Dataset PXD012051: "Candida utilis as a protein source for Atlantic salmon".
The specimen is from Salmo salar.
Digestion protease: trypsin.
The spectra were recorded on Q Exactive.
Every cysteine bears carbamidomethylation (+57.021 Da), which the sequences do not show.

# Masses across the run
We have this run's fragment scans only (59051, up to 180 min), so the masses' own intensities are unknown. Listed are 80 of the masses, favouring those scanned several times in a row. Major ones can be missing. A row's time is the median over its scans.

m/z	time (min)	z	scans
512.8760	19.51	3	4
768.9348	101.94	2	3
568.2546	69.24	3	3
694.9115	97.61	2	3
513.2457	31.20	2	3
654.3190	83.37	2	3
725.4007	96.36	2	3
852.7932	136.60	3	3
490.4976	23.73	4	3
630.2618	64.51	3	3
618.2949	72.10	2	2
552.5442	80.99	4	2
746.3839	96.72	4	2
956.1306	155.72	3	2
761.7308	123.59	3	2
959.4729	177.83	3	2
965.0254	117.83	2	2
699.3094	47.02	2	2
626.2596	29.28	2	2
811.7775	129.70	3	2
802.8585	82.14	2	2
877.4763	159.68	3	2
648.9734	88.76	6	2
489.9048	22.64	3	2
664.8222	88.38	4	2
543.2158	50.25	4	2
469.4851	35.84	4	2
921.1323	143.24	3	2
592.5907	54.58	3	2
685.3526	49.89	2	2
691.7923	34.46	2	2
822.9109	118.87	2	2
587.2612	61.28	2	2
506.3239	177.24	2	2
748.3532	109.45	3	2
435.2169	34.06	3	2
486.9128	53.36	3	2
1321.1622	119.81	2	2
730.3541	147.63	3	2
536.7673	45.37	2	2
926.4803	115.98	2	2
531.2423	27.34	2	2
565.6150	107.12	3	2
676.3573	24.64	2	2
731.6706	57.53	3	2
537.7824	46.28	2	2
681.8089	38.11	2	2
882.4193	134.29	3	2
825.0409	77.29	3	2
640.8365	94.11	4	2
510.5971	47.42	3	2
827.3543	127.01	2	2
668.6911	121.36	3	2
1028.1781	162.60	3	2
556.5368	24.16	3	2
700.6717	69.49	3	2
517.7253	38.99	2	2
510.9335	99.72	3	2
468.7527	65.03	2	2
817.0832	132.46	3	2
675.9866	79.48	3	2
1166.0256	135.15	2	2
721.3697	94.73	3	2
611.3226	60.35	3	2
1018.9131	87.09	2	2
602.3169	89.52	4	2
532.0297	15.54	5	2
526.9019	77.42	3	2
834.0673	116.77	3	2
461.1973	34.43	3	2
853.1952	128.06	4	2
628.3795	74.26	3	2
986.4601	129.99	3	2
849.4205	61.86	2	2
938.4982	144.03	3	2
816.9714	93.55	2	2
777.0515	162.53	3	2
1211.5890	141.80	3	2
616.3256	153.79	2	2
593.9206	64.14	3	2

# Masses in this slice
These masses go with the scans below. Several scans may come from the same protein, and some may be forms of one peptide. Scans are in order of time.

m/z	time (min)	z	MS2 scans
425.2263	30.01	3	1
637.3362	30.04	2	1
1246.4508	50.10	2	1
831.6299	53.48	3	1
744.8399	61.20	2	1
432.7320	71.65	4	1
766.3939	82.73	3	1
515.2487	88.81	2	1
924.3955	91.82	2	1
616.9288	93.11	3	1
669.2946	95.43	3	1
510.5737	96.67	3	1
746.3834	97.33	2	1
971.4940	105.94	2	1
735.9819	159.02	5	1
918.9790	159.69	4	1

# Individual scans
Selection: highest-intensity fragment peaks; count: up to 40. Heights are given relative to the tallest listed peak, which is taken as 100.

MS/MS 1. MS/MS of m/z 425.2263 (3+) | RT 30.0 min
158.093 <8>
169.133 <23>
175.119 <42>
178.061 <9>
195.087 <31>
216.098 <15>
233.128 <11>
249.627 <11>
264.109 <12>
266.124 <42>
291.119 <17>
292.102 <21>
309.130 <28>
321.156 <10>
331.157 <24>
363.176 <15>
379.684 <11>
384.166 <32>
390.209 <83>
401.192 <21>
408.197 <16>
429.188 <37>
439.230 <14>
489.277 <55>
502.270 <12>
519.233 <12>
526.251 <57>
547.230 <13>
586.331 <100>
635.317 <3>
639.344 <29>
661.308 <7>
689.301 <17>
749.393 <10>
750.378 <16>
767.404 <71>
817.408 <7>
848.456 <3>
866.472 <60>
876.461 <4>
Peak labels:
| m/z | ion |
|---|---|
| 175.119 | y1 |
| 439.230 | y3 |
| 639.344 | y5 |
| 767.404 | y6 |
| 866.472 | y7 |
| 502.270 | y8 2+ |
| 408.197 | b4 |
| 635.317 | b6 |
| 158.093 | y1-NH3 |
| 321.156 | y2-NH3 |
| 749.393 | y6-H2O |
| 750.378 | y6-NH3 |
| 848.456 | y7-H2O |
| 309.130 | internal NGH |
Best match: VNGHVQLSTYR (prob. 0.99)
From: Complement component C9 (c9, A0A1S3LT49)
Looks chimeric with: AGHYPYPVSQR (3+), giving b3 266.124, y3 390.209, b4 429.188, y4 489.277, y5 586.331, b6 689.301

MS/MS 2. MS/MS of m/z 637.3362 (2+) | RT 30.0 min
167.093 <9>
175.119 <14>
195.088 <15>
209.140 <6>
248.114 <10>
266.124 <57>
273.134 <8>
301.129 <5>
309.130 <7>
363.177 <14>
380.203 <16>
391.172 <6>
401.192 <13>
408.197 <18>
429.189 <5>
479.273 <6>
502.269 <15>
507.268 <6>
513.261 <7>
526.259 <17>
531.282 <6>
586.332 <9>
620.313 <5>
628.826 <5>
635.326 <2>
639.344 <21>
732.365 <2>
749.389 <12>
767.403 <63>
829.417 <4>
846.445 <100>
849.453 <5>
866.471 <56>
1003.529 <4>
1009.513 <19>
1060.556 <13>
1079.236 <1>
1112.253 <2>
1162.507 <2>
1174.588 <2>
Same neutral mass as scan 1, in a different charge state and at about the same time. Recurring here: that scan's b4, b6, y1, y5, y6, y7 and y8 2+.
Peak labels:
| m/z | ion |
|---|---|
| 175.119 | y1 |
| 526.259 | y4 |
| 639.344 | y5 |
| 767.403 | y6 |
| 866.471 | y7 |
| 1003.529 | y8 |
| 502.269 | y8 2+ |
| 1060.556 | y9 |
| 1174.588 | y10 |
| 408.197 | b4 |
| 507.268 | b5 |
| 635.326 | b6 |
| 749.389 | y6-H2O |
| 849.453 | y7-NH3 |
| 391.172 | b4-NH3 |
| 380.203 | a4 |
| 479.273 | a5 |
| 628.826 | precursor-NH3 2+ |
| 167.093 | internal GH-CO |
| 195.088 | internal GH |
| 309.130 | internal NGH |
Best match: VNGHVQLSTYR (prob. 0.99)
From: Complement component C9 (c9, A0A1S3LT49)
Looks chimeric with: AGHYPYPVSQR (2+), giving b3 266.124, b4 429.189, y5 586.332, y7 846.445, y8 1009.513

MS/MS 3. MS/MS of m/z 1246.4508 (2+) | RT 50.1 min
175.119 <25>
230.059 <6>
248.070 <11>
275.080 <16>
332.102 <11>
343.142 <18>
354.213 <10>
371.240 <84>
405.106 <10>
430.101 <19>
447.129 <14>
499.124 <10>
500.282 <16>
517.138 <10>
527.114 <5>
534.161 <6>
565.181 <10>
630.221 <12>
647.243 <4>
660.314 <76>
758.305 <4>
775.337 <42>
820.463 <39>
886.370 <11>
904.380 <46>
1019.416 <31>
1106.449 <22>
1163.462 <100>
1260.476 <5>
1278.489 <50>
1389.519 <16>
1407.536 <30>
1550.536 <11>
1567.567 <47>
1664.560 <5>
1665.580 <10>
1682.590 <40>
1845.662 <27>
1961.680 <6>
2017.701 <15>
Peak labels:
| m/z | ion |
|---|---|
| 175.119 | y1 |
| 371.240 | y3 |
| 500.282 | y4 |
| 660.314 | y5 |
| 775.337 | y6 |
| 904.380 | y7 |
| 1019.416 | y8 |
| 1106.449 | y9 |
| 1163.462 | y10 |
| 1278.489 | y11 |
| 1407.536 | y12 |
| 1567.567 | y13 |
| 1682.590 | y14 |
| 1845.662 | y15 |
| 2017.701 | y17 |
| 647.243 | b6 |
| 354.213 | y3-NH3 |
| 758.305 | y6-NH3 |
| 886.370 | y7-H2O |
| 1260.476 | y11-H2O |
| 1389.519 | y12-H2O |
| 1550.536 | y13-NH3 |
| 1664.560 | y14-H2O |
| 1665.580 | y14-NH3 |
| 343.142 | b3-H2O |
| 630.221 | b6-NH3 |
| 230.059 | internal SC-H2O |
| 248.070 | internal SC |
| 275.080 | internal CN |
| 332.102 | internal CNG |
| 405.106 | internal DCE |
| 447.129 | internal CNGD |
Best match: LSCNGDYDCEDGSDEDCEPVR (prob. 0.99)
From: Complement component C9 (c9, A0A1S3LT49)

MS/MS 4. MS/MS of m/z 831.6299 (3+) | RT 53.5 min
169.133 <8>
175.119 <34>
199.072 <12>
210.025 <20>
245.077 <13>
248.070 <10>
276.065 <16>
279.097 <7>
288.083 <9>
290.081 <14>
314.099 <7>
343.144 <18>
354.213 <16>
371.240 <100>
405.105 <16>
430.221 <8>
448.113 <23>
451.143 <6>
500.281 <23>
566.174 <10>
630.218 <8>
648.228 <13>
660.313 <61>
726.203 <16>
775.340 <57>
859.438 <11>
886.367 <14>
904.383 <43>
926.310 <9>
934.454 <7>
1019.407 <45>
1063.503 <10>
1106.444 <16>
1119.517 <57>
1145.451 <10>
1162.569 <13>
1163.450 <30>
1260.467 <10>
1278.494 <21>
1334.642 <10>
Against scan 3, the neutral mass is about 0.98 Da heavier. The peaks in common include that scan's y4, y5, y6, y7, y8, y9, y10 and y11. Shifted by that mass: that scan's b6 to 648.228.
Peak labels:
| m/z | ion |
|---|---|
| 175.119 | y1 |
| 371.240 | y3 |
| 500.281 | y4 |
| 660.313 | y5 |
| 775.340 | y6 |
| 904.383 | y7 |
| 1019.407 | y8 |
| 1106.444 | y9 |
| 1163.450 | y10 |
| 1278.494 | y11 |
| 648.228 | b6 |
| 926.310 | b8 |
| 354.213 | y3-NH3 |
| 886.367 | y7-H2O |
| 1145.451 | y10-H2O |
| 1260.467 | y11-H2O |
| 343.144 | b3-H2O |
| 630.218 | b6-H2O |
| 245.077 | internal ED |
| 248.070 | internal SC |
| 276.065 | internal CN[+0.9840] |
| 279.097 | internal DY |
| 288.083 | internal N[+0.9840]GD |
| 290.081 | internal CE |
| 405.105 | internal DCE |
| 448.113 | internal CN[+0.9840]GD |
| 451.143 | internal N[+0.9840]GDY |
Best match: LSCN[+0.9840]GDYDCEDGSDEDCEPVR (prob. 0.95)
From: Complement component C9 (c9, A0A1S3LT49)

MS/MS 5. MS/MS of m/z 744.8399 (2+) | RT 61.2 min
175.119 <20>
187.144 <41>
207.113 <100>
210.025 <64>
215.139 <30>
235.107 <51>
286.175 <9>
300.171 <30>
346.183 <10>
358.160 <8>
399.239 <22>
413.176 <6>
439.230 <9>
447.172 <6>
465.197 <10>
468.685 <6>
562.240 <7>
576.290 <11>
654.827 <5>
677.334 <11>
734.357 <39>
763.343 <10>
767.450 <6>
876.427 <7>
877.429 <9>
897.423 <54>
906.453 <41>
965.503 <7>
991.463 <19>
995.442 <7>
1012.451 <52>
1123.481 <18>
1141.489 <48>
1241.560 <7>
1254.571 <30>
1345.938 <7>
Peak labels:
| m/z | ion |
|---|---|
| 175.119 | y1 |
| 439.230 | y3 |
| 576.290 | y4 |
| 677.334 | y5 |
| 734.357 | y6 |
| 897.423 | y7 |
| 1012.451 | y8 |
| 1141.489 | y9 |
| 1254.571 | y10 |
| 235.107 | b2 |
| 1123.481 | y9-H2O |
| 562.240 | y9-H2O 2+ |
| 207.113 | a2 |
| 358.160 | internal LED |
Best match: SFLEDYGTHYTR (prob. 0.99)
From: Complement component C9 (c9, A0A1S3LT49)

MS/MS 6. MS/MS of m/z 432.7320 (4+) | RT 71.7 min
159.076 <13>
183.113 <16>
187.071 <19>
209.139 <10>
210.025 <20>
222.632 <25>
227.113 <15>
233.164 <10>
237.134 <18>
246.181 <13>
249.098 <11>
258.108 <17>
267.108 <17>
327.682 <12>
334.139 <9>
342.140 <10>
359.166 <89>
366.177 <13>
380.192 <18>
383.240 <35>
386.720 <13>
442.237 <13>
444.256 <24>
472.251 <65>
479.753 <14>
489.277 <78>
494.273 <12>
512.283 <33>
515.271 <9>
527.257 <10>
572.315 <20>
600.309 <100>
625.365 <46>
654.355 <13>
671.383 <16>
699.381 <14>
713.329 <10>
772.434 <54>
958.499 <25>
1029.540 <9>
Peak labels:
| m/z | ion |
|---|---|
| 246.181 | y2 |
| 383.240 | y3 |
| 512.283 | y4 |
| 625.365 | y5 |
| 772.434 | y6 |
| 386.720 | y6 2+ |
| 958.499 | y8 |
| 479.753 | y8 2+ |
| 1029.540 | y9 |
| 515.271 | y9 2+ |
| 359.166 | b3 |
| 472.251 | b4 |
| 600.309 | b5 |
| 699.381 | b6 |
| 494.273 | y4-H2O |
| 442.237 | y7-H2O 2+ |
| 227.113 | b2-NH3 |
| 342.140 | b3-NH3 |
| 444.256 | a4 |
| 572.315 | a5 |
| 671.383 | a6 |
| 159.076 | internal GE-CO |
| 187.071 | internal GE |
| 209.139 | internal HV-CO |
| 237.134 | internal HV |
| 249.098 | internal EH-H2O |
| 258.108 | internal AGE |
| 267.108 | internal EH |
| 334.139 | internal GEF |
| 366.177 | internal EHV |
| 380.192 | internal LEH |
| 527.257 | internal FLEH |
Best match: SRDLQVAGEFLEHVK (prob. 0.99)
From: Complement component C9 (c9, A0A1S3LT49)

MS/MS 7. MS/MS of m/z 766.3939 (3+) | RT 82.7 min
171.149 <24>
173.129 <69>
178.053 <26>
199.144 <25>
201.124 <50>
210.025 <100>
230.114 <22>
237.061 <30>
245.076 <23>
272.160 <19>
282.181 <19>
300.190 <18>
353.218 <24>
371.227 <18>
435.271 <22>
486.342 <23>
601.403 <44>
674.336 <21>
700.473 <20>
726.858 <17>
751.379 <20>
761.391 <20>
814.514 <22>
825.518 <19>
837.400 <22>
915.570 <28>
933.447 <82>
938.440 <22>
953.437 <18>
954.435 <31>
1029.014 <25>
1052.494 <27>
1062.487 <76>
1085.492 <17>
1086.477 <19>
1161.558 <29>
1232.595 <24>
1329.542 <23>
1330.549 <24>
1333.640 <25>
Peak labels:
| m/z | ion |
|---|---|
| 674.336 | y5 |
| 837.400 | y6 |
| 938.440 | y7 |
| 1052.494 | y8 |
| 230.114 | b2 |
Best match: TQIM[+15.9949]KEGLVDINTYQNWAR picked at isotope +1 (prob. 0.75)
From: Complement component C9 (c9, A0A1S3LT49), if the peptide is right

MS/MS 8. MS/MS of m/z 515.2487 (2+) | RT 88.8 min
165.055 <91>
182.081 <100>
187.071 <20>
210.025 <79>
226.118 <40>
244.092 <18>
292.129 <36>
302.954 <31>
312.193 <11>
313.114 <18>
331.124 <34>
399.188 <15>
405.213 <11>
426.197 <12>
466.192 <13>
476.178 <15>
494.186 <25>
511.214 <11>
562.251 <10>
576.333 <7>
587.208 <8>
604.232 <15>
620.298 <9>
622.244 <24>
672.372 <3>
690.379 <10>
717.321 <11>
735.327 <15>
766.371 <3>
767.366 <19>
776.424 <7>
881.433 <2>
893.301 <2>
Peak labels:
| m/z | ion |
|---|---|
| 182.081 | y1 |
| 331.124 | b4 |
| 494.186 | b5 |
| 622.244 | b6 |
| 735.327 | b7 |
| 313.114 | b4-H2O |
| 476.178 | b5-H2O |
| 604.232 | b6-H2O |
| 717.321 | b7-H2O |
| 466.192 | a5 |
| 244.092 | internal GGE |
| 405.213 | internal YQL |
Best match: SGGEYQLIY (prob. 0.99)
From: Complement component C9 (c9, A0A1S3LT49)

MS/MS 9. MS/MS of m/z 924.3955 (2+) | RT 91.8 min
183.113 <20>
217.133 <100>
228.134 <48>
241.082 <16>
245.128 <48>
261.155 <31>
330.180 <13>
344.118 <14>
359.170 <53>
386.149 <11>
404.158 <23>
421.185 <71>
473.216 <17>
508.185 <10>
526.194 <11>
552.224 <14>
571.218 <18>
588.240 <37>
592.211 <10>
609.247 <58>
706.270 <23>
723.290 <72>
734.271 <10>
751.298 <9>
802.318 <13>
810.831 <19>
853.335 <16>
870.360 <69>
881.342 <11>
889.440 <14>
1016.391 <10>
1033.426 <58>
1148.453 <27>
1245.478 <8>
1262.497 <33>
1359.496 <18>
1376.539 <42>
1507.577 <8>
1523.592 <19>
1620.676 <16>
Peak labels:
| m/z | ion |
|---|---|
| 261.155 | y2 |
| 421.185 | y3 |
| 552.224 | y4 |
| 609.247 | y5 |
| 723.290 | y6 |
| 870.360 | y7 |
| 1033.426 | y8 |
| 1148.453 | y9 |
| 1262.497 | y10 |
| 1376.539 | y11 |
| 1523.592 | y12 |
| 1620.676 | y13 |
| 810.831 | y13 2+ |
| 228.134 | b2 |
| 404.158 | y3-NH3 |
| 592.211 | y5-NH3 |
| 706.270 | y6-NH3 |
| 853.335 | y7-NH3 |
| 1016.391 | y8-NH3 |
| 1245.478 | y10-NH3 |
| 1359.496 | y11-NH3 |
| 802.318 | y13-NH3 2+ |
| 217.133 | internal PF-CO |
| 245.128 | internal PF |
| 344.118 | internal NND |
| 359.170 | internal NPF |
| 473.216 | internal NPFN |
| 588.240 | internal PFNND |
Best match: INPFNNDYFNGMCNK (prob. 0.99)
From: Complement component C9 (c9, A0A1S3LT49)

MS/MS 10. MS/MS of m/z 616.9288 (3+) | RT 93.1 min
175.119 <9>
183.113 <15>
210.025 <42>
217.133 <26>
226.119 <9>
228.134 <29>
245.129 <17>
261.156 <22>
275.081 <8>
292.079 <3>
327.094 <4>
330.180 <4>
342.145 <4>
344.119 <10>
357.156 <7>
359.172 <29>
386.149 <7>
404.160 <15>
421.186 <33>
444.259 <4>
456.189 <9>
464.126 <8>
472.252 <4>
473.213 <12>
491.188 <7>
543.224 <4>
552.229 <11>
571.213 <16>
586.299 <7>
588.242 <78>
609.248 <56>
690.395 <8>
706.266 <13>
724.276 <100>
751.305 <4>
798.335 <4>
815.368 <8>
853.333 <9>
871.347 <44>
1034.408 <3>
Compared with scan 9, this peptide measures about 0.99 Da heavier. Shared peaks include that scan's b2, y2, y3, y4 and y5. Moved by the same mass: scan 9's y6 to 724.276, y7 to 871.347, y8 to 1034.408.
Peak labels:
| m/z | ion |
|---|---|
| 261.156 | y2 |
| 421.186 | y3 |
| 552.229 | y4 |
| 609.248 | y5 |
| 724.276 | y6 |
| 871.347 | y7 |
| 1034.408 | y8 |
| 228.134 | b2 |
| 472.252 | b4 |
| 586.299 | b5 |
| 815.368 | b7 |
| 404.160 | y3-NH3 |
| 798.335 | b7-NH3 |
| 444.259 | a4 |
| 217.133 | internal PF-CO |
| 245.129 | internal PF |
| 275.081 | internal CN |
| 292.079 | internal MC |
| 344.119 | internal NND |
| 359.172 | internal NPF |
| 464.126 | internal N[+0.9840]GMC |
| 473.213 | internal NPFN |
| 491.188 | internal FNND |
| 588.242 | internal PFNND |
| 751.305 | internal PFNNDY |
Best match: INPFNNDYFN[+0.9840]GMCNK (prob. 0.99)
From: Complement component C9 (c9, A0A1S3LT49)

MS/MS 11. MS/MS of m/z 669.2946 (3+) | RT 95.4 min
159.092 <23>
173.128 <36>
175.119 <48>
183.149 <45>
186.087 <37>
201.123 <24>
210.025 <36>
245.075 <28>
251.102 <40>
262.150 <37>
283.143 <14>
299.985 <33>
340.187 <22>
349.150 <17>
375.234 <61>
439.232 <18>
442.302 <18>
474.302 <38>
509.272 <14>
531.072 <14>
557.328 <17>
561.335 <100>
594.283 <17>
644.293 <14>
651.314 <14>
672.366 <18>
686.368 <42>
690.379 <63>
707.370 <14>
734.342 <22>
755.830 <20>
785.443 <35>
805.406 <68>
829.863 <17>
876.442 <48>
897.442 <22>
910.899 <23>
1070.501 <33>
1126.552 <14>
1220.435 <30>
Peak labels:
| m/z | ion |
|---|---|
| 175.119 | y1 |
| 439.232 | y3 |
| 755.830 | y12 2+ |
| 910.899 | y14 2+ |
| 186.087 | b2 |
| 349.150 | b3 |
Best match: GQYFSFLEDYGTHYTR, carrying a sodium ion in place of a proton (+21.982 Da) at an undetermined site (prob. 0.40)
From: Complement component C9 (c9, A0A1S3LT49), if the peptide is right

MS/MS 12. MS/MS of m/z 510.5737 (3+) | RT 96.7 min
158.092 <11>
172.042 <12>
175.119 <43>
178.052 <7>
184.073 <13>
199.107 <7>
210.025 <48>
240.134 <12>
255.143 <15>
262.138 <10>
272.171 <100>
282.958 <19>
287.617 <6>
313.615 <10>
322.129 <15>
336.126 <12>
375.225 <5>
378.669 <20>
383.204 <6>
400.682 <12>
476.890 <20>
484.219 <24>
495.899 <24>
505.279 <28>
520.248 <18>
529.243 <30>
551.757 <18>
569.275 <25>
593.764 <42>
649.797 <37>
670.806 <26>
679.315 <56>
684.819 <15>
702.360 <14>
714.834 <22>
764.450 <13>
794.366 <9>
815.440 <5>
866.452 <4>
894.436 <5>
Peak labels: -
Best match: none found

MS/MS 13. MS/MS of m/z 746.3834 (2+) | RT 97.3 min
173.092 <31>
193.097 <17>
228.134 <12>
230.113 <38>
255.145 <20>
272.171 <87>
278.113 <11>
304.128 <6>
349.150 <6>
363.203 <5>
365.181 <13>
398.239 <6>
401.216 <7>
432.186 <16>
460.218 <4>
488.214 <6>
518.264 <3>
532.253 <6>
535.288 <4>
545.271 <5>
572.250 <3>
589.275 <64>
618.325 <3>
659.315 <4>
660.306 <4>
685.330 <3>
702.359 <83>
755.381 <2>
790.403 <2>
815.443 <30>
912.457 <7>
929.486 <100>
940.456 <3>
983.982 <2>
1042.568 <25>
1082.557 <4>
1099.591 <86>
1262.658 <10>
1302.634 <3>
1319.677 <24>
Peak labels:
| m/z | ion |
|---|---|
| 272.171 | y2 |
| 401.216 | y3 |
| 532.253 | y4 |
| 589.275 | y5 |
| 702.359 | y6 |
| 815.443 | y7 |
| 929.486 | y8 |
| 1042.568 | y9 |
| 1099.591 | y10 |
| 1262.658 | y11 |
| 1319.677 | y12 |
| 173.092 | b2 |
| 230.113 | b3 |
| 790.403 | b8 |
| 255.145 | y2-NH3 |
| 572.250 | y5-NH3 |
| 685.330 | y6-NH3 |
| 912.457 | y8-NH3 |
| 1082.557 | y10-NH3 |
| 432.186 | b5-H2O |
| 545.271 | b6-H2O |
| 659.315 | b7-H2O |
| 228.134 | internal IN |
| 278.113 | internal GYG |
| 349.150 | internal AGYG |
| 398.239 | internal GINI |
Best match: TAGYGINILGMEPR (prob. 0.99)
From: Complement component C9 (c9, A0A1S3LT49)

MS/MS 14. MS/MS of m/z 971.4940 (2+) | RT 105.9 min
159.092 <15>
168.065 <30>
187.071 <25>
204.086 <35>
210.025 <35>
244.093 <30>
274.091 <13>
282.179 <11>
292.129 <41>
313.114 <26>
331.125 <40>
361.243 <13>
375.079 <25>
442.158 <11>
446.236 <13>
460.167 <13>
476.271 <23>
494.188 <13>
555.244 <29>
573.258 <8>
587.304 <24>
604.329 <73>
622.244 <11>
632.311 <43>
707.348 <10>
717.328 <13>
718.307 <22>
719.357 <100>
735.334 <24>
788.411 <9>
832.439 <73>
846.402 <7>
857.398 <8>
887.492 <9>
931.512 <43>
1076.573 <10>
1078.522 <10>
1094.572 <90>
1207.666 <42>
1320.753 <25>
Compared with scan 8, the neutral mass is about 912.49 Da heavier. Recurring here: scan 8's b4, b5, b6 and b7. Shifted by that mass: that scan's y1 to 1094.572 (y9 here).
Peak labels:
| m/z | ion |
|---|---|
| 361.243 | y3 |
| 476.271 | y4 |
| 604.329 | y5 |
| 719.357 | y6 |
| 832.439 | y7 |
| 931.512 | y8 |
| 1094.572 | y9 |
| 1207.666 | y10 |
| 1320.753 | y11 |
| 331.125 | b4 |
| 494.188 | b5 |
| 622.244 | b6 |
| 735.334 | b7 |
| 587.304 | y5-NH3 |
| 1076.573 | y9-H2O |
| 313.114 | b4-H2O |
| 717.328 | b7-H2O |
| 718.307 | b7-NH3 |
| 187.071 | internal GE |
| 244.093 | internal N[+0.9840]Q |
| 292.129 | internal YQ |
| 460.167 | internal N[+0.9840]QDT |
Best match: SGGEYQLIYVLN[+0.9840]QDTIK (prob. 0.98)
From: Complement component C9 (c9, A0A1S3LT49)

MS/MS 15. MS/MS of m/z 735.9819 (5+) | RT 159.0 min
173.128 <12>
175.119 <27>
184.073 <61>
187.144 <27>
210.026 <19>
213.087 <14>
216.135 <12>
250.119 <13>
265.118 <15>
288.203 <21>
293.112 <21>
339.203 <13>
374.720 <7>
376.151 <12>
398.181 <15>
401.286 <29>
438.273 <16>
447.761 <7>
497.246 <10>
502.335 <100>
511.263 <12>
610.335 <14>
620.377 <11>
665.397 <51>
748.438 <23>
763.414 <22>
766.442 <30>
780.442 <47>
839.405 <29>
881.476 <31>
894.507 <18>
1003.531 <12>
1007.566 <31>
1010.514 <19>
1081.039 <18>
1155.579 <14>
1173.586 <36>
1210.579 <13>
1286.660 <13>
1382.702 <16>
Peak labels:
| m/z | ion |
|---|---|
| 175.119 | y1 |
| 288.203 | y2 |
| 401.286 | y3 |
| 502.335 | y4 |
| 665.397 | y5 |
| 766.442 | y6 |
| 881.476 | y7 |
| 1010.514 | y8 |
| 1173.586 | y9 |
| 1286.660 | y10 |
| 511.263 | b4 |
| 610.335 | b5 |
| 780.442 | b7 |
| 1007.566 | b9 |
| 748.438 | y6-H2O |
| 374.720 | y6-H2O 2+ |
| 497.246 | y8-NH3 2+ |
| 763.414 | b7-NH3 |
| 1382.702 | b12-H2O |
| 216.135 | internal SK |
| 265.118 | internal TY |
| 293.112 | internal YE |
| 398.181 | internal PWN |
Best match: LPWNVGLLNYETIAEETVSKEIYEDTYTLLR picked at isotope +3 (prob. 0.90)
From: Complement component C9 (c9, A0A1S3LT49)

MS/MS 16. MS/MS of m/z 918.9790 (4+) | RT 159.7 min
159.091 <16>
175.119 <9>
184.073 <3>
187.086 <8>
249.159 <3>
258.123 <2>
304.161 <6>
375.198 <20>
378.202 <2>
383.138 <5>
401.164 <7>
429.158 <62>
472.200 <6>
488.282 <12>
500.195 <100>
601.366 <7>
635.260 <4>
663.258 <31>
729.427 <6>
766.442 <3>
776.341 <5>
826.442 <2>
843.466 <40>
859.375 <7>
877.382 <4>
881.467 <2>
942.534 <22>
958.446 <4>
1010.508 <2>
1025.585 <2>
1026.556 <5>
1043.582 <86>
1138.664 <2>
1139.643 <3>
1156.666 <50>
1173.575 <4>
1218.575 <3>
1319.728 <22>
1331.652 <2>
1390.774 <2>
Peak labels:
| m/z | ion |
|---|---|
| 175.119 | y1 |
| 766.442 | y6 |
| 881.467 | y7 |
| 1010.508 | y8 |
| 1173.575 | y9 |
| 159.091 | imm(W) |
Best match: LPWNVGLLNYETIAEETVSKEIYEDTYTLLR (prob. 0.60)
From: Complement component C9 (c9, A0A1S3LT49), if the peptide is right
Looks chimeric with: QMWAYITVNQLLAER (2+), giving y2 304.161, y3 375.198, y4 488.282, y5 601.366, y6 729.427, y7 843.466, y8 942.534, y9 1043.582, y10 1156.666, y11 1319.728

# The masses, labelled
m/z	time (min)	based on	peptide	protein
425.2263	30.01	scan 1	VNGHVQLSTYR	Complement component C9 (A0A1S3LT49)
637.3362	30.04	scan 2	VNGHVQLSTYR	Complement component C9 (A0A1S3LT49)
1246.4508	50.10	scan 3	LSCNGDYDCEDGSDEDCEPVR	Complement component C9 (A0A1S3LT49)
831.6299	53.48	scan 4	LSCN[+0.9840]GDYDCEDGSDEDCEPVR	Complement component C9 (A0A1S3LT49)
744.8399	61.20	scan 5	SFLEDYGTHYTR	Complement component C9 (A0A1S3LT49)
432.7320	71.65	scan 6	SRDLQVAGEFLEHVK	Complement component C9 (A0A1S3LT49)
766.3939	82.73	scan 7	TQIM[+15.9949]KEGLVDINTYQNWAR picked at isotope +1 (uncertain)	Complement component C9 (A0A1S3LT49), if the peptide is right
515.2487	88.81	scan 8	SGGEYQLIY	Complement component C9 (A0A1S3LT49)
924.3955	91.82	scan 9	INPFNNDYFNGMCNK	Complement component C9 (A0A1S3LT49)
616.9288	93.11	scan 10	INPFNNDYFN[+0.9840]GMCNK	Complement component C9 (A0A1S3LT49)
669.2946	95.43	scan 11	GQYFSFLEDYGTHYTR plus a sodium ion in place of a proton (+21.982 Da), site not determined (only a guess)	Complement component C9 (A0A1S3LT49), if the peptide is right
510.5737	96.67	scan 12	unknown	-
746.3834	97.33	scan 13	TAGYGINILGMEPR	Complement component C9 (A0A1S3LT49)
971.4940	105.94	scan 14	SGGEYQLIYVLN[+0.9840]QDTIK	Complement component C9 (A0A1S3LT49)
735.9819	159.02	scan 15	LPWNVGLLNYETIAEETVSKEIYEDTYTLLR picked at isotope +3	Complement component C9 (A0A1S3LT49)
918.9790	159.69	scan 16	LPWNVGLLNYETIAEETVSKEIYEDTYTLLR (uncertain)	Complement component C9 (A0A1S3LT49), if the peptide is right

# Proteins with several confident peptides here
- Scans 1, 2, 3, 4, 5, 6, 8, 9, 10, 13, 14 and 15: 9 peptides of Complement component C9 (c9, A0A1S3LT49). These scans cover residues 124-144, 160-188, 200-230, 295-305, 308-322, 335-346 and 350-366 of its 602 residues. Scans 7, 11 and 16 may belong here too.